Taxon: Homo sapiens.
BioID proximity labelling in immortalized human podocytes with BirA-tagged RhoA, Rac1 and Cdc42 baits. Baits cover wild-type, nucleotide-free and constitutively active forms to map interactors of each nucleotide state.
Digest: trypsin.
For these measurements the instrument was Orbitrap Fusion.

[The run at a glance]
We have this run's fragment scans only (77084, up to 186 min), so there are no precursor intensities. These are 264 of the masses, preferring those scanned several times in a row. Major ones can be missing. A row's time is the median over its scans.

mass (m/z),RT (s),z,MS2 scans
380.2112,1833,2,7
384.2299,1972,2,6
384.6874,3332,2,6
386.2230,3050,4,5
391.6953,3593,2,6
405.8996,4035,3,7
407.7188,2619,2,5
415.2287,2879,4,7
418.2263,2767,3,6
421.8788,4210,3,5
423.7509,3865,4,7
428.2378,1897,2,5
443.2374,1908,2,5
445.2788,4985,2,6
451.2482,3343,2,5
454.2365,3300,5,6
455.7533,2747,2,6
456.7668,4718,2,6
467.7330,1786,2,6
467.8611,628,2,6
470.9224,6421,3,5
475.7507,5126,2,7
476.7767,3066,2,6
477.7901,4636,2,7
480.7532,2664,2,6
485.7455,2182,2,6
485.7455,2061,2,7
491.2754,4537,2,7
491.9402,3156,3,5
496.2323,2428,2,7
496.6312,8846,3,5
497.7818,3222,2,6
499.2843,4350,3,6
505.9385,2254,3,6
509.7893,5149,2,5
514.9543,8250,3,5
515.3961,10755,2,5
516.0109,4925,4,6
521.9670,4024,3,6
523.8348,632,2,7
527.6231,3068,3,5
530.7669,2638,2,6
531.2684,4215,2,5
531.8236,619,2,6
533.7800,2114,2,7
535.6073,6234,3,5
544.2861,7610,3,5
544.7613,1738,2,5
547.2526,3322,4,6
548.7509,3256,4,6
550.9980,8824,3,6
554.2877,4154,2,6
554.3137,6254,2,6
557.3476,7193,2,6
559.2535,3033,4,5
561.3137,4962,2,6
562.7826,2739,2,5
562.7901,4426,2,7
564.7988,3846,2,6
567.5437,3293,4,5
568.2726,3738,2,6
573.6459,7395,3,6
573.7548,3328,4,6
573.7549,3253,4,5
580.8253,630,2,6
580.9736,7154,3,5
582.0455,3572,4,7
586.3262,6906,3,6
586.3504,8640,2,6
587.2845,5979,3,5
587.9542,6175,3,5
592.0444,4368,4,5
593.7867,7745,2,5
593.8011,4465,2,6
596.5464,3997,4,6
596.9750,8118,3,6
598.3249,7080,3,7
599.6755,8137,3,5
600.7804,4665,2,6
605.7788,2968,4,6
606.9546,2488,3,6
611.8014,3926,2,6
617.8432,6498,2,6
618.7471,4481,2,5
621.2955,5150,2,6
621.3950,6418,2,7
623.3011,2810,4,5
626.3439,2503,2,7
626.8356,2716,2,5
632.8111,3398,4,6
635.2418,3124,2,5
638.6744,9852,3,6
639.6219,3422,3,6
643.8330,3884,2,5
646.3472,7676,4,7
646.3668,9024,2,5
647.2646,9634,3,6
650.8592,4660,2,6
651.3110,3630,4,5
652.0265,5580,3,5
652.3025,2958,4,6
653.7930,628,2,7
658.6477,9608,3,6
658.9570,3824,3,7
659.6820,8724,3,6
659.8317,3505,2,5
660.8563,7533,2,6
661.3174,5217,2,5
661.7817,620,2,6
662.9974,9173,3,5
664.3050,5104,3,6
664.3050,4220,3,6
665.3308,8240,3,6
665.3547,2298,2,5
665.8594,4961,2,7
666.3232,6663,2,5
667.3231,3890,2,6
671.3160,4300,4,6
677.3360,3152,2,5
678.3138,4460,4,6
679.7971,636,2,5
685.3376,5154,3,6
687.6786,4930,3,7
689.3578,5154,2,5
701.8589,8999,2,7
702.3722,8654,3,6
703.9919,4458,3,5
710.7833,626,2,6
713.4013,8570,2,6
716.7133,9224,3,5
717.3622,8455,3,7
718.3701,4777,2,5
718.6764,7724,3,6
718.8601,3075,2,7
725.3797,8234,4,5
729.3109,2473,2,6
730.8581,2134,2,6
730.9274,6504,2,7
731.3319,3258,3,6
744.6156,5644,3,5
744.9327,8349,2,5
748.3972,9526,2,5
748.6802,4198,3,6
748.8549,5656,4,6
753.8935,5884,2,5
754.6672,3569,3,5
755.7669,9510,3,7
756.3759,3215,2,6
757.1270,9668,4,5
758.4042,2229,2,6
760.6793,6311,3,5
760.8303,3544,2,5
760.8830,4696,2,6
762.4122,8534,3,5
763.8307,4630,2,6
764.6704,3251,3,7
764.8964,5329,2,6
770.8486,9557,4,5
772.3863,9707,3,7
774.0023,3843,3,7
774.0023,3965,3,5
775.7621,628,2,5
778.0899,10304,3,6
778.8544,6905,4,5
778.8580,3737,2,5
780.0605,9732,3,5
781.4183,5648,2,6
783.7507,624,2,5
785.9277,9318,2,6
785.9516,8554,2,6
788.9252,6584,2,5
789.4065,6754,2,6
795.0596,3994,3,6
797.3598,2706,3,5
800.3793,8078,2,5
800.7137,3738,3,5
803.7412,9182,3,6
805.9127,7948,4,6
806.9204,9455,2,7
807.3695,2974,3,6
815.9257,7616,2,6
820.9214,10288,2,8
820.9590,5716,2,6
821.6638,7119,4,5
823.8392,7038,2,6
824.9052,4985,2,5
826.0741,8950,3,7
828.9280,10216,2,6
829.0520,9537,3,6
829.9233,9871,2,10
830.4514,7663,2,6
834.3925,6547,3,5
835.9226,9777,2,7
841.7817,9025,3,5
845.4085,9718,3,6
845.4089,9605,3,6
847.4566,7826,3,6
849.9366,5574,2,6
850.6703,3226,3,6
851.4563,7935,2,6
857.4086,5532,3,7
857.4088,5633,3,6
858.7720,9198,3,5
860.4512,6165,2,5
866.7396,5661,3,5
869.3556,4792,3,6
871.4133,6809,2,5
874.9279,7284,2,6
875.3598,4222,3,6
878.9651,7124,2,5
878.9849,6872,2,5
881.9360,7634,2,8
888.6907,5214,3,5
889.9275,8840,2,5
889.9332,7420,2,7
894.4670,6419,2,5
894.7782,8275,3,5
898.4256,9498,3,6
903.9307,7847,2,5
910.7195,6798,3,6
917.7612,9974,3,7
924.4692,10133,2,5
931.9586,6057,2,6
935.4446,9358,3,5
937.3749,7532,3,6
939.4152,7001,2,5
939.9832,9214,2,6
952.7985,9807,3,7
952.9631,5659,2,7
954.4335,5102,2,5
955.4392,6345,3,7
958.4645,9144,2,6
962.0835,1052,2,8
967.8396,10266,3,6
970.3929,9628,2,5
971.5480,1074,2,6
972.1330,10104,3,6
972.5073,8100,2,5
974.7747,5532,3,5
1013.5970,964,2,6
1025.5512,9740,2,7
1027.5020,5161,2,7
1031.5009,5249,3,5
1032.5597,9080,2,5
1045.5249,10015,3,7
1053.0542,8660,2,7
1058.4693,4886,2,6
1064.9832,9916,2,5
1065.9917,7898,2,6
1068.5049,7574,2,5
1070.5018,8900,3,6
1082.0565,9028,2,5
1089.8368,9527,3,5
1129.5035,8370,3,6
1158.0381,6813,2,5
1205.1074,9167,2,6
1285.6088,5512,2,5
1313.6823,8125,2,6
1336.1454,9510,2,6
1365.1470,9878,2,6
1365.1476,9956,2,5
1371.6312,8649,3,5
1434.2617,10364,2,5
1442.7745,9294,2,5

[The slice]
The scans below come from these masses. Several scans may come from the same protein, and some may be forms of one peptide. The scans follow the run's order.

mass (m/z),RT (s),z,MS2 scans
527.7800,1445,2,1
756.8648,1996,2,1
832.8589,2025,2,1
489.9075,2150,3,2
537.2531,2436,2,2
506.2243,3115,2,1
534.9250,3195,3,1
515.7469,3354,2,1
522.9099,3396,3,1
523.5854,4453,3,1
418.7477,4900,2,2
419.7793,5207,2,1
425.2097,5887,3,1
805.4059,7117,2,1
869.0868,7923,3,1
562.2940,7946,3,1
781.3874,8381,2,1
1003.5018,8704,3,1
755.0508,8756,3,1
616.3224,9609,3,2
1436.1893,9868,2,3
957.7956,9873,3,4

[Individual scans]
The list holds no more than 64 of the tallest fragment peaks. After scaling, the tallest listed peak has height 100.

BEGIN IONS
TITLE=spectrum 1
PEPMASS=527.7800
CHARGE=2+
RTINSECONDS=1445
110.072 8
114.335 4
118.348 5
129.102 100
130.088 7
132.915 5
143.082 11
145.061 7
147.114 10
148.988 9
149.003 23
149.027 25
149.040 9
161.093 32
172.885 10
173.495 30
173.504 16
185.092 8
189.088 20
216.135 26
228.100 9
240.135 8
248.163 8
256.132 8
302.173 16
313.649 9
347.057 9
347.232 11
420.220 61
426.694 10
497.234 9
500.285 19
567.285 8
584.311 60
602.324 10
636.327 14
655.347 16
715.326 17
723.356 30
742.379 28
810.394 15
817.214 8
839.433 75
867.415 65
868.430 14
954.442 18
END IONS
Possible peptides:
  SKPSAPPNEK 95%
From: F-BAR domain only protein 2 (FCHO2, Q0JRZ9)
Assignments:
  129.102 y1-H2O
  130.088 y1-NH3
  147.114 y1
  216.135 b2
  256.132 internal PSA
  420.220 y8²⁺
  567.285 y5-NH3
  584.311 y5
  655.347 y6
  742.379 y7
  839.433 y8

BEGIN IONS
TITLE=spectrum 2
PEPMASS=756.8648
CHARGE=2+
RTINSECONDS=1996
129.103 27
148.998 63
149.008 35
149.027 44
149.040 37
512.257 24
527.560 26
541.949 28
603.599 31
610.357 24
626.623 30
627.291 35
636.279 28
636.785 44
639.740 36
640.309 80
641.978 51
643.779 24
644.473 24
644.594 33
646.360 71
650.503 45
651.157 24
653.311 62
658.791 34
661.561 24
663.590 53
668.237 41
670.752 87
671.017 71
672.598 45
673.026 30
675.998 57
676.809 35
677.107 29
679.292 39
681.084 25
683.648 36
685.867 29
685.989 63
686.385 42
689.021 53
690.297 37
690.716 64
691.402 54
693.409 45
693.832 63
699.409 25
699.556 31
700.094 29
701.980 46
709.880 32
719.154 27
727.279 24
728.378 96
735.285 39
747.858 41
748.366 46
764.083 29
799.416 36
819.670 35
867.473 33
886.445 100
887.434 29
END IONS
Possible peptides:
  KIC[Carboxymethyl]SHSAPEQQAR 90%
From: Surfeit locus protein 6 (SURF6, O75683)
Assignments:
  512.257 y9²⁺
  627.291 b5
  636.279 y11²⁺
  728.378 y6
  747.858 precursor-H2O²⁺
  748.366 precursor-NH3²⁺
  799.416 y7
  886.445 y8

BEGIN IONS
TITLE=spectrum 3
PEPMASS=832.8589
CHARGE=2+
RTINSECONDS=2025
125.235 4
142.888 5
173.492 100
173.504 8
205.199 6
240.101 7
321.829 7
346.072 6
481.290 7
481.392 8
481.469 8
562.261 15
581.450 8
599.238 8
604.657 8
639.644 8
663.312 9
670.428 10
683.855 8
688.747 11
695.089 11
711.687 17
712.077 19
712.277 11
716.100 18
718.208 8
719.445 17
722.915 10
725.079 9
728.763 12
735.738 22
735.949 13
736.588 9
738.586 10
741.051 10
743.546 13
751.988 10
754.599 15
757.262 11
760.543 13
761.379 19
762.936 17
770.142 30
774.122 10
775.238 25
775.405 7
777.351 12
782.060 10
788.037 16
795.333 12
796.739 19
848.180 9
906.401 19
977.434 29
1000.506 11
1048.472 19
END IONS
Possible peptides:
  EQGSNTAAENTGSNER 90%
From: Tyrosine-protein phosphatase non-receptor type substrate 1 (SIRPA, P78324)
Assignments:
  240.101 b2-H2O
  562.261 y5
  599.238 b6-H2O
  663.312 y6
  777.351 y7
  906.401 y8
  977.434 y9
  1048.472 y10

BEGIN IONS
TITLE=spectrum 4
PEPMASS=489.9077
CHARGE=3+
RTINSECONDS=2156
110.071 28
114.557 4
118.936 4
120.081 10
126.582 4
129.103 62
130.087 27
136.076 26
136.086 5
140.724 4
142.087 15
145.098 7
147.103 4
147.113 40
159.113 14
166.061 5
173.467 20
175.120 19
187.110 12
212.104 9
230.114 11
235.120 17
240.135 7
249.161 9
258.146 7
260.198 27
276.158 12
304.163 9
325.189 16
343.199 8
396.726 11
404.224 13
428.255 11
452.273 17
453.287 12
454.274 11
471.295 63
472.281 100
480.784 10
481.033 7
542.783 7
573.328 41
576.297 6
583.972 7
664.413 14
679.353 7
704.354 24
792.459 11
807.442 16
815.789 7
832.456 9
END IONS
Possible peptides: not identified

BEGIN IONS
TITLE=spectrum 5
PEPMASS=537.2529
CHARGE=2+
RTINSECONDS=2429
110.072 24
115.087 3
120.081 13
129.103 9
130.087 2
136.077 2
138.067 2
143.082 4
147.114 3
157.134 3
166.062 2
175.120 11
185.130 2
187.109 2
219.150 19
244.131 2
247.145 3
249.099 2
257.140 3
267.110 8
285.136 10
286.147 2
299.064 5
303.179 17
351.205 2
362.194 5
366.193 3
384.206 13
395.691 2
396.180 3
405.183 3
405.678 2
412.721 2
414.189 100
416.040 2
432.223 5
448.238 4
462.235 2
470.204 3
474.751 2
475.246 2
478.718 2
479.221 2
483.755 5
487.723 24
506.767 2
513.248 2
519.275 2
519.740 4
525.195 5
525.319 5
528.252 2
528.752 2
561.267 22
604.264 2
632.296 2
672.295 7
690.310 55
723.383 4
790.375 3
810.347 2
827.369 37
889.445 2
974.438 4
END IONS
Possible peptides:
  VFHEEEQR 99%
From: AP-3 complex subunit delta-1 (AP3D1, O14617)
Assignments:
  110.072 H immonium
  120.081 F immonium
  175.120 y1
  219.150 a2
  247.145 b2
  249.099 internal HE-H2O
  257.140 internal FH-CO
  267.110 internal HE
  285.136 internal FH
  303.179 y2
  366.193 b3-H2O
  384.206 b3
  405.183 y6-H2O²⁺
  405.678 y6-NH3²⁺
  414.189 y6²⁺
  432.223 y3
  478.718 y7-H2O²⁺
  479.221 y7-H2O²⁺ iso1
  487.723 y7²⁺
  513.248 b4
  525.195 internal HEEE
  528.252 precursor-H2O²⁺
  528.752 precursor-H2O²⁺ iso1
  561.267 y4
  672.295 y5-H2O
  690.310 y5
  810.347 y6-NH3
  827.369 y6
  974.438 y7

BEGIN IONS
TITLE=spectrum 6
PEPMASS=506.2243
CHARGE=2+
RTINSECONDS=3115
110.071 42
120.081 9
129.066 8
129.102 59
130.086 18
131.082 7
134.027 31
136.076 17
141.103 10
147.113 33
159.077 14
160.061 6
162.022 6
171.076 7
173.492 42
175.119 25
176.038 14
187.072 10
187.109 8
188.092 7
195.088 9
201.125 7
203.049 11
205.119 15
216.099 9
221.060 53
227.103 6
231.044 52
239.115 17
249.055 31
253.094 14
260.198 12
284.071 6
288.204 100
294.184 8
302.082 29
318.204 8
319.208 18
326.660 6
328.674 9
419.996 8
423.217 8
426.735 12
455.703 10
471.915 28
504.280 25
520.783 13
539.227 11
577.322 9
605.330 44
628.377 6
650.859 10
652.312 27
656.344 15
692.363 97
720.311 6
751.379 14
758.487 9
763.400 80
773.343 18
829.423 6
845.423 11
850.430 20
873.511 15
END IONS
Possible peptides:
  C[Carboxymethyl]SASTTDLR 99%
From: F-BAR domain only protein 2 (FCHO2, Q0JRZ9)
Assignments:
  131.082 internal SA-CO
  134.027 a1
  159.077 internal SA
  175.119 y1
  221.060 a2
  231.044 b2-H2O
  249.055 b2
  288.204 y2
  302.082 b3-H2O
  504.280 y4
  605.330 y5
  692.363 y6
  763.400 y7
  850.430 y8
Probably mixed in: HDSAQLVLK, 2+, precursor 505.78. Ions: y1 147.113, b2 253.094, y2 260.198, b5 539.227, b6 652.312, b7 751.379, y8 873.511

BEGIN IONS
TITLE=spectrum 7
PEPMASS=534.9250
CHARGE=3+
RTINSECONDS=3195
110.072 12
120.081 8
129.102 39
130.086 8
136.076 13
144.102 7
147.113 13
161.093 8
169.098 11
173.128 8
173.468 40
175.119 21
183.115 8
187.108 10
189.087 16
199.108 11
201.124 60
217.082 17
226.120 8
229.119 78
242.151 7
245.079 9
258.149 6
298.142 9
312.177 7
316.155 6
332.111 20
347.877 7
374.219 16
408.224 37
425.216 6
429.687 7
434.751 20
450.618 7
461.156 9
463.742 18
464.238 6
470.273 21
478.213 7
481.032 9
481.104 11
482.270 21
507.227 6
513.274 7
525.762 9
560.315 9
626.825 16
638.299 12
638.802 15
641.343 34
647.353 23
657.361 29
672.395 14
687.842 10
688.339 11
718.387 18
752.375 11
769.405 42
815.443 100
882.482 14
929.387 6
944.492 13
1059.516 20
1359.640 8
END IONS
Possible peptides:
  VEVSEDEPASK[Carboxymethyl]AQR 75%
  something unlisted 25%
From: Surfeit locus protein 6 (SURF6, O75683), if the peptide is right
Assignments:
  169.098 internal PA
  175.119 y1
  187.108 internal VS
  189.087 internal SE-CO
  201.124 a2
  217.082 internal SE
  229.119 b2
  245.079 internal ED
  258.149 internal K[Carboxymethyl]A
  298.142 internal EPA
  316.155 internal EVS
  332.111 internal SED
  374.219 y3
  408.224 y7²⁺
  461.156 internal SEDE
  463.742 y8-H2O²⁺
  464.238 y8-NH3²⁺
  513.274 internal PASK[Carboxymethyl]A
  560.315 y4
  638.299 y11²⁺
  638.802 y11²⁺ iso1
  647.353 y5
  687.842 y12²⁺
  688.339 y12²⁺ iso1
  718.387 y6
  815.443 y7
  944.492 y8
  1059.516 y9

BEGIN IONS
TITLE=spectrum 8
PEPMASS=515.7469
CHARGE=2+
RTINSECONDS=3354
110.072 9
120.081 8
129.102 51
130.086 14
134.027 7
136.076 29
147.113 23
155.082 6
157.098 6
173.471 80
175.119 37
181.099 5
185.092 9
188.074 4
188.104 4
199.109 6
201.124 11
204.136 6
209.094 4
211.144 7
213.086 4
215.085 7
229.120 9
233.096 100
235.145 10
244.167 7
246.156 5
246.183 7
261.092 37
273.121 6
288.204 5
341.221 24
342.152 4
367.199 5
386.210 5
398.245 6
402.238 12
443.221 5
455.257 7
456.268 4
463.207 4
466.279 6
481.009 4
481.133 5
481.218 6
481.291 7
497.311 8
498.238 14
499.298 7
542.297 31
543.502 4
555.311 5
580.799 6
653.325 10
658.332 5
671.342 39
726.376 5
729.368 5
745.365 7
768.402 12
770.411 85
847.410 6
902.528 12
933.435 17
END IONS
Possible peptides:
  C[Carboxymethyl]VVESGGPPK 99%
From: Neogenin (NEO1, Q92859)
Assignments:
  129.102 y1-H2O
  130.086 y1-NH3
  134.027 a1
  147.113 y1
  155.082 internal GP
  201.124 internal VE-CO
  229.120 internal VE
  233.096 a2
  244.167 y2
  261.092 b2
  341.221 y3
  342.152 b3-H2O
  398.245 y4
  455.257 y5
  542.297 y6
  653.325 y7-H2O
  671.342 y7
  770.411 y8

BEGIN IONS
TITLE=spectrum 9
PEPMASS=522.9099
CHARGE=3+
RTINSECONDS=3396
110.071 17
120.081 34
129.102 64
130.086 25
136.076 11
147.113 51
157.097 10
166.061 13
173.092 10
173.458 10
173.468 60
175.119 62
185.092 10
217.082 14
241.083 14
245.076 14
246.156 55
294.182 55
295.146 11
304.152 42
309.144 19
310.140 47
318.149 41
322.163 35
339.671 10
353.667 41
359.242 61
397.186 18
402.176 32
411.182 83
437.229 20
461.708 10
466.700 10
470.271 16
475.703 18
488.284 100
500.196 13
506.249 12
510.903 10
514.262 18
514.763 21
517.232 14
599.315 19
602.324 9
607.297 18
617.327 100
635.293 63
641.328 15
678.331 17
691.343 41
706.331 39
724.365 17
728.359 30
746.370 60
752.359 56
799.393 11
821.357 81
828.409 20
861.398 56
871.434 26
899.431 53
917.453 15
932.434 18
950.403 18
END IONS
Possible peptides:
  [Formyl]-HRPSEADEEELAR 90%
From: AP-3 complex subunit delta-1 (AP3D1, O14617)
Assignments:
  110.071 H immonium
  157.097 internal PS-CO
  166.061 b1
  175.119 y1
  185.092 internal PS
  217.082 internal SE
  245.076 internal DE
  246.156 y2
  304.152 b2-H2O
  309.144 b5-H2O²⁺
  318.149 b5²⁺
  322.163 b2
  353.667 b6²⁺
  359.242 y3
  402.176 b7-H2O²⁺
  411.182 b7²⁺
  466.700 b8-H2O²⁺
  470.271 y4-H2O
  475.703 b8²⁺
  488.284 y4
  506.249 b4
  517.232 precursor-NH3³⁺
  599.315 y5-H2O
  607.297 a5
  617.327 y5
  635.293 b5
  678.331 a6
  706.331 b6
  728.359 y6-H2O
  746.370 y6
  821.357 b7
  861.398 y7
  932.434 y8
  950.403 b8

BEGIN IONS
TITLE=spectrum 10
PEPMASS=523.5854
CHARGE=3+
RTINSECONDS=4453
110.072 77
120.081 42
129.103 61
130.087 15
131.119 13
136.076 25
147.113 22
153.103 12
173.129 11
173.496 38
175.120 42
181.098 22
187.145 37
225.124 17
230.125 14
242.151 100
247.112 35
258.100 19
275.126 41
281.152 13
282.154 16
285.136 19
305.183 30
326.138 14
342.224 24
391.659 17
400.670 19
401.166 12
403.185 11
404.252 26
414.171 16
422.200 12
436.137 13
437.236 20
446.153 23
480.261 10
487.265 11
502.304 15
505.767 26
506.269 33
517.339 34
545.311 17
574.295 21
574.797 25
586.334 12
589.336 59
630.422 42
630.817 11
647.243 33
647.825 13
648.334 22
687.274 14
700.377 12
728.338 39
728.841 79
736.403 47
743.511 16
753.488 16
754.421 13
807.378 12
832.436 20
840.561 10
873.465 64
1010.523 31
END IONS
Possible peptides:
  IC[Carboxymethyl]FHHHFSVVER 99%
From: AP-3 complex subunit delta-1 (AP3D1, O14617)
Assignments:
  110.072 H immonium
  120.081 F immonium
  175.120 y1
  247.112 a2
  422.200 internal FHH
  437.236 y7²⁺
  446.153 internal C[Carboxymethyl]FH
  502.304 y4
  505.767 y8²⁺
  506.269 y8²⁺ iso1
  574.295 y9²⁺
  574.797 y9²⁺ iso1
  589.336 y5
  647.825 y10²⁺
  728.338 y11²⁺
  736.403 y6
  873.465 y7
  1010.523 y8

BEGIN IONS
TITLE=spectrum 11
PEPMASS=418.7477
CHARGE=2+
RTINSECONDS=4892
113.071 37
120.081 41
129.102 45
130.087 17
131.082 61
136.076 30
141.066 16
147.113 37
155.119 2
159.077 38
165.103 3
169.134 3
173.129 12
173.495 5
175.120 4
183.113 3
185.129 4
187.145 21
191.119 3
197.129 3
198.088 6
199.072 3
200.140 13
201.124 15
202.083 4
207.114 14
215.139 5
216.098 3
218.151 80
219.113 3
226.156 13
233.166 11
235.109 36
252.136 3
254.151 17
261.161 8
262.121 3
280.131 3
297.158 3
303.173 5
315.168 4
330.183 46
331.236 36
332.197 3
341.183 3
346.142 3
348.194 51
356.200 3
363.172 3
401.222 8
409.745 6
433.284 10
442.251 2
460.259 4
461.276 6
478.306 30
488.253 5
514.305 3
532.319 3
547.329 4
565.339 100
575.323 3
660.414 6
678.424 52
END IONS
Possible peptides:
  GTLSFIAK 99%
From: AP-3 complex subunit delta-1 (AP3D1, O14617)
Assignments:
  120.081 F immonium
  129.102 y1-H2O
  130.087 y1-NH3
  131.082 a2
  141.066 b2-H2O
  147.113 y1
  159.077 b2
  185.129 internal IA
  187.145 internal TL-CO
  197.129 internal TL-H2O
  200.140 y2-H2O
  201.124 y2-NH3
  207.114 internal SF-CO
  215.139 internal TL
  218.151 y2
  233.166 internal FI-CO
  235.109 internal SF
  254.151 b3-H2O
  261.161 internal FI
  330.183 internal LSF-H2O
  331.236 y3
  332.197 internal FIA
  341.183 b4-H2O
  348.194 internal LSF
  409.745 precursor-H2O²⁺
  461.276 y4-NH3
  478.306 y4
  488.253 b5-H2O
  547.329 y5-H2O
  565.339 y5
  660.414 y6-H2O
  678.424 y6

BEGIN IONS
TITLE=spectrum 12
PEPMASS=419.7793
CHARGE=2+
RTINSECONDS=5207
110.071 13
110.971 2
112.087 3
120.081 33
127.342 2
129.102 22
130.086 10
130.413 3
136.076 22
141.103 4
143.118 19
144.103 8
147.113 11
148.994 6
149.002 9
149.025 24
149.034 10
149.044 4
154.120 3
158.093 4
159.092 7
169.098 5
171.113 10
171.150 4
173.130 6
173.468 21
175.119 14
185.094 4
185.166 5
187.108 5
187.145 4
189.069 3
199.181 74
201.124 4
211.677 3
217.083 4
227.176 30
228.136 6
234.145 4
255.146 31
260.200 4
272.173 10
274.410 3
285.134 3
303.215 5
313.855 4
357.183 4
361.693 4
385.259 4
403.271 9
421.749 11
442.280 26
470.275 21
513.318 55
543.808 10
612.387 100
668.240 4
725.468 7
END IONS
Possible peptides:
  LIVAGLPR 99%
From: Neogenin (NEO1, Q92859)
Assignments:
  112.087 R-NH3 immonium
  143.118 internal VA-CO
  158.093 y1-NH3
  171.113 internal VA
  175.119 y1
  199.181 a2
  227.176 b2
  228.136 internal VAG
  255.146 y2-NH3
  272.173 y2
  385.259 y3
  442.280 y4
  513.318 y5
  612.387 y6
  725.468 y7

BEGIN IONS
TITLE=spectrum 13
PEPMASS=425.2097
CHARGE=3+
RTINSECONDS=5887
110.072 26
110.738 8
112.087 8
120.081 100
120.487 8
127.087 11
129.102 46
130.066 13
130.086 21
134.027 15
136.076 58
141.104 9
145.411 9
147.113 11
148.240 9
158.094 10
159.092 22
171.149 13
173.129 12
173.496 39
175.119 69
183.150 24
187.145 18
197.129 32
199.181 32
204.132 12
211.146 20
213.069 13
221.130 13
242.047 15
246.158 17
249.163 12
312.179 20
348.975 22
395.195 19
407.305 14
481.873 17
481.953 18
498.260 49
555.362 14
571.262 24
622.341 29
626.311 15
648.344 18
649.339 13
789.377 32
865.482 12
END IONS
Possible peptides:
  C[Carboxymethyl]PLLYQWHR 99%
From: LanC-like protein 2 (LANCL2, Q9NS86)
Assignments:
  110.072 H immonium
  112.087 R-NH3 immonium
  134.027 a1
  136.076 Y immonium
  158.094 y1-NH3
  159.092 W immonium
  175.119 y1
  312.179 y2
  395.195 y5²⁺
  498.260 y3
  626.311 y4
  789.377 y5

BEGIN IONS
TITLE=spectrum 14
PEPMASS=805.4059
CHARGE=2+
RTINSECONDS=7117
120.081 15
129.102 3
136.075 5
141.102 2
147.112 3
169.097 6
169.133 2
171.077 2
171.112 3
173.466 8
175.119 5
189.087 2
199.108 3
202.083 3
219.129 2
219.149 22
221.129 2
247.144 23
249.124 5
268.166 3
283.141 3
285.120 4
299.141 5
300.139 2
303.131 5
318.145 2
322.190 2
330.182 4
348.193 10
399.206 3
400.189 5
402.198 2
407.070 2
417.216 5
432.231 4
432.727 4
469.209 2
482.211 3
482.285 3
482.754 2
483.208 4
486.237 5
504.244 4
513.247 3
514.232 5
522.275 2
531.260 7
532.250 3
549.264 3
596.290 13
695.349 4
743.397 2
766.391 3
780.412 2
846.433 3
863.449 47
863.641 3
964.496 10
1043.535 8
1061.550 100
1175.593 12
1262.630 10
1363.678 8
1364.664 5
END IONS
Possible peptides:
  VFTSNPTPAVLC[Carboxymethyl]FR 99%
From: F-BAR domain only protein 2 (FCHO2, Q0JRZ9)
Assignments:
  120.081 F immonium
  141.102 internal PA-CO
  169.097 internal PA
  171.077 internal TS-H2O
  171.112 internal AV
  175.119 y1
  189.087 internal TS
  199.108 internal PT
  202.083 internal SN
  219.149 a2
  221.129 internal FT-CO
  247.144 b2
  249.124 internal FT
  268.166 internal PAV
  285.120 internal TSN-H2O
  303.131 internal TSN
  322.190 y2
  330.182 b3-H2O
  348.193 b3
  417.216 b4-H2O
  432.231 y7²⁺
  482.754 y8²⁺
  483.208 y3
  522.275 y9-H2O²⁺
  531.260 b5-H2O
  532.250 b5-NH3
  549.264 b5
  596.290 y4
  695.349 y5
  766.391 y6
  846.433 y7-NH3
  863.449 y7
  964.496 y8
  1043.535 y9-H2O
  1061.550 y9
  1175.593 y10
  1262.630 y11
  1363.678 y12

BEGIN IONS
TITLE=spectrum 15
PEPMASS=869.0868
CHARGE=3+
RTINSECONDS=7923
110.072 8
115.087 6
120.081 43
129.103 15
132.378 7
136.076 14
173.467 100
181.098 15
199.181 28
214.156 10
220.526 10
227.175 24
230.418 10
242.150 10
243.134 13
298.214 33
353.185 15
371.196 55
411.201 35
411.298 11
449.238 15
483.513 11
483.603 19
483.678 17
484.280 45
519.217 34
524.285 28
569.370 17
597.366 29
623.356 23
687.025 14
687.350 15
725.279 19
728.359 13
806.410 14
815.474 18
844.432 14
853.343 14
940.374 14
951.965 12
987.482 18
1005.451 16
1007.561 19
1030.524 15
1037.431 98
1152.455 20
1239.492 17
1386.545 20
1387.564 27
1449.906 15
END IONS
Possible peptides:
  LEQILPNAQLVFSDPSQC[Carboxymethyl]DSNTK 99%
From: F-BAR domain only protein 2 (FCHO2, Q0JRZ9)
Assignments:
  120.081 F immonium
  129.103 y1-H2O
  199.181 internal IL-CO
  214.156 internal QI-CO
  227.175 internal IL
  242.150 internal QI
  243.134 b2
  353.185 b3-H2O
  371.196 b3
  411.201 internal PNAQ
  449.238 y4
  484.280 b4
  519.217 y9²⁺
  524.285 internal PNAQL
  569.370 a5
  597.366 b5
  623.356 internal PNAQLV
  725.279 y6
  853.343 y7
  940.374 y8
  1007.561 b9
  1037.431 y9
  1152.455 y10
  1239.492 y11
  1386.545 y12

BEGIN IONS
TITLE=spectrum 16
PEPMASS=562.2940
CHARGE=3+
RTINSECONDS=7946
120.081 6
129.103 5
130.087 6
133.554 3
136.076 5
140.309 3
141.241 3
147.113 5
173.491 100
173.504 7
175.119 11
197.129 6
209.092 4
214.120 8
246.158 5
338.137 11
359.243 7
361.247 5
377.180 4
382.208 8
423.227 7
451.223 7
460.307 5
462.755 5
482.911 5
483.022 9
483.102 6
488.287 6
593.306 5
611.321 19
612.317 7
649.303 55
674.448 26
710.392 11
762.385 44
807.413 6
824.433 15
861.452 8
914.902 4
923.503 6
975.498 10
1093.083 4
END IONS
Possible peptides:
  PGVQSAAVNVIC[Carboxymethyl]ELAR 99%
From: AP-3 complex subunit delta-1 (AP3D1, O14617)
Assignments:
  175.119 y1
  214.120 internal VN
  246.158 y2
  359.243 y3
  382.208 b4
  488.287 y4
  593.306 b7-H2O
  611.321 b7
  649.303 y5
  710.392 b8
  762.385 y6
  807.413 b9-NH3
  824.433 b9
  861.452 y7
  923.503 b10
  975.498 y8

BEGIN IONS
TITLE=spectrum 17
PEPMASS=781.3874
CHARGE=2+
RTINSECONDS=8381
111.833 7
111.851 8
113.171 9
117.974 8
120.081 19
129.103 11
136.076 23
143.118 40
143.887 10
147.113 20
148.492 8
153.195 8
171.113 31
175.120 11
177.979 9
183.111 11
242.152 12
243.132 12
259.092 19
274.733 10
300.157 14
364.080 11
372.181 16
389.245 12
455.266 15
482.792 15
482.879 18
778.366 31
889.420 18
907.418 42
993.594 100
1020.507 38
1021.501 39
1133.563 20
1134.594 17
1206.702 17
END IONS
Possible peptides:
  AVEELLEC[Carboxymethyl]LDLEK 99%
From: Unconventional myosin-XVIIIa (MYO18A, Q92614)
Assignments:
  129.103 y1-H2O
  143.118 a2
  147.113 y1
  171.113 b2
  300.157 b3
  372.181 internal EEL
  389.245 y3
  778.366 y6
  907.418 y7
  1020.507 y8
  1133.563 y9

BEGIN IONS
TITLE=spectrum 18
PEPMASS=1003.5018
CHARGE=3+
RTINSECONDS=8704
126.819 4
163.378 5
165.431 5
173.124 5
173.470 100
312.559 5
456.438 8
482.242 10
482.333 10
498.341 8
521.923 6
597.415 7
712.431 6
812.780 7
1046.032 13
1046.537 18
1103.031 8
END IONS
Possible peptides:
  VSSSSELDLPSGDHC[Carboxymethyl]EAGLLQLDVPLLR 60%
  something unlisted 40%
From: Unconventional myosin-XVIIIa (MYO18A, Q92614), if the peptide is right
Assignments:
  498.341 y4
  597.415 y5
  712.431 y6
  1046.032 y19²⁺
  1046.537 y19²⁺ iso1

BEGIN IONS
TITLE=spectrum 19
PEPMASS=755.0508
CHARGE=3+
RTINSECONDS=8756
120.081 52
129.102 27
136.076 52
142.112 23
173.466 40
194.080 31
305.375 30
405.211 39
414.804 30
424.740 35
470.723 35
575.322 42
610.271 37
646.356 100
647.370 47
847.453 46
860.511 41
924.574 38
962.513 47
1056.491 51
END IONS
Possible peptides:
  TTSC[Carboxymethyl]QHLVQYLATIAGISGNK 90%
From: Unconventional myosin-XVIIIa (MYO18A, Q92614)
Assignments:
  129.102 y1-H2O
  136.076 Y immonium
  405.211 y4
  575.322 y6
  610.271 b10²⁺
  646.356 y7
  1056.491 b9

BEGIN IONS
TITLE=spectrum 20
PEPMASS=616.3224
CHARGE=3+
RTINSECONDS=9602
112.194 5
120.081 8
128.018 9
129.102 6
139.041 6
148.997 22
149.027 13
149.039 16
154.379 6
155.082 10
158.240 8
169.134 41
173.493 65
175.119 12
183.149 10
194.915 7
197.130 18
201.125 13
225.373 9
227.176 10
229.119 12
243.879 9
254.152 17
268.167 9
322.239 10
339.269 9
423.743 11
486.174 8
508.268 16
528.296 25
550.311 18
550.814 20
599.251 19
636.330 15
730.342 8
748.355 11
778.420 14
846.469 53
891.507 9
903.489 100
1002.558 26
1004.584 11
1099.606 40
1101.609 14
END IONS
Possible peptides:
  C[Carboxymethyl]TATSLIPVGPIQWFR 90%
From: Tyrosine-protein phosphatase non-receptor type substrate 1 (SIRPA, P78324)
Assignments:
  120.081 F immonium
  155.082 internal GP
  169.134 internal PV-CO
  175.119 y1
  197.130 internal PV
  201.125 internal SL
  227.176 internal LI
  254.152 internal PVG
  268.167 internal GPI
  423.743 y6²⁺
  508.268 y3
  550.311 y9²⁺
  550.814 y9²⁺ iso1
  636.330 y4
  730.342 b7-H2O
  748.355 b7
  846.469 y6
  903.489 y7
  1002.558 y8
  1099.606 y9

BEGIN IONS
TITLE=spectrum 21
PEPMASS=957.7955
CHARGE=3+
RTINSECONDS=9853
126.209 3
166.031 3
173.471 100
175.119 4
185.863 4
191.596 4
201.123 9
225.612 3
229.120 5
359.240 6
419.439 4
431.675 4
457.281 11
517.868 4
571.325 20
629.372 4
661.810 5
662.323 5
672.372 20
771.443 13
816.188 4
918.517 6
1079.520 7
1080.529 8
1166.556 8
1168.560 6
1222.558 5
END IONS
Possible peptides:
  DLSSPSQYDTGVALTGLSC[Carboxymethyl]FVTPDLAR 90%
From: AP-3 complex subunit delta-1 (AP3D1, O14617)
Assignments:
  175.119 y1
  201.123 a2
  229.120 b2
  359.240 y3
  571.325 y5
  672.372 y6
  771.443 y7
  918.517 y8
  1079.520 y9
  1080.529 y9 iso1
  1166.556 y10

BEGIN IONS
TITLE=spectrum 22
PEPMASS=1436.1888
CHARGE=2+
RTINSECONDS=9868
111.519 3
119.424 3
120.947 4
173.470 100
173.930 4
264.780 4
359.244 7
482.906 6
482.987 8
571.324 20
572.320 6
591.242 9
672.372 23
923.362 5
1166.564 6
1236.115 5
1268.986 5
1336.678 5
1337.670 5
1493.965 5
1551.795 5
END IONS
Same neutral mass as scan 21, in a different charge state and at about the same time. Shared peaks include that scan's y3, y5, y6 and y10.
Possible peptides:
  DLSSPSQYDTGVALTGLSC[Carboxymethyl]FVTPDLAR 60%
  something unlisted 40%
From: AP-3 complex subunit delta-1 (AP3D1, O14617), if the peptide is right
Assignments:
  359.244 y3
  571.324 y5
  672.372 y6
  1166.564 y10
  1336.678 y12
  1337.670 y12 iso1

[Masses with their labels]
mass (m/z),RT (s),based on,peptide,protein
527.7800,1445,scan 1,SKPSAPPNEK,FCHO2
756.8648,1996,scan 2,KIC[Carboxymethyl]SHSAPEQQAR,SURF6
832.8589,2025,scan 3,EQGSNTAAENTGSNER,SIRPA
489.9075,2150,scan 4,not assigned,-
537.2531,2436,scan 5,VFHEEEQR,AP3D1
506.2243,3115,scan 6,C[Carboxymethyl]SASTTDLR,FCHO2
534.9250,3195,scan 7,VEVSEDEPASK[Carboxymethyl]AQR (uncertain),"SURF6, if the peptide is right"
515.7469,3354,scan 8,C[Carboxymethyl]VVESGGPPK,NEO1
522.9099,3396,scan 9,[Formyl]-HRPSEADEEELAR,AP3D1
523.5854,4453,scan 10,IC[Carboxymethyl]FHHHFSVVER,AP3D1
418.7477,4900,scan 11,GTLSFIAK,AP3D1
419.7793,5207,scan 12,LIVAGLPR,NEO1
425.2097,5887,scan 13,C[Carboxymethyl]PLLYQWHR,LANCL2
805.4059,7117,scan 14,VFTSNPTPAVLC[Carboxymethyl]FR,FCHO2
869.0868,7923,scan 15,LEQILPNAQLVFSDPSQC[Carboxymethyl]DSNTK,FCHO2
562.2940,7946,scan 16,PGVQSAAVNVIC[Carboxymethyl]ELAR,AP3D1
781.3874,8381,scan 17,AVEELLEC[Carboxymethyl]LDLEK,MYO18A
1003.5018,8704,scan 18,VSSSSELDLPSGDHC[Carboxymethyl]EAGLLQLDVPLLR (uncertain),"MYO18A, if the peptide is right"
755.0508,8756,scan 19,TTSC[Carboxymethyl]QHLVQYLATIAGISGNK,MYO18A
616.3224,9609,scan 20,C[Carboxymethyl]TATSLIPVGPIQWFR,SIRPA
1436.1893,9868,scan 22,DLSSPSQYDTGVALTGLSC[Carboxymethyl]FVTPDLAR (uncertain),"AP3D1, if the peptide is right"
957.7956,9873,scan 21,DLSSPSQYDTGVALTGLSC[Carboxymethyl]FVTPDLAR,AP3D1

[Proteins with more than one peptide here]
- Scans 1, 6, 14 and 15: 4 peptides of F-BAR domain only protein 2 (FCHO2, Q0JRZ9). These scans cover residues 410-419, 584-597, 604-626 and 679-687 of its 810 residues.
- Scans 3 and 20: 2 peptides of Tyrosine-protein phosphatase non-receptor type substrate 1 (SIRPA, P78324). These scans cover residues 55-70 and 355-370 of its 504 residues.
- Scans 5, 9, 10, 11, 16 and 21: 6 peptides of AP-3 complex subunit delta-1 (AP3D1, O14617). These scans cover residues 119-145, 197-212, 644-651, 655-667, 1019-1026 and 1088-1099 of its 1153 residues. Scan 22 may belong here too.
- Scans 8 and 12: 2 peptides of Neogenin (NEO1, Q92859). These scans cover residues 146-153 and 221-230 of its 1461 residues.
- Scans 17 and 19: 2 peptides of Unconventional myosin-XVIIIa (MYO18A, Q92614). These scans cover residues 505-525 and 1148-1160 of its 2054 residues. Scan 18 may belong here too.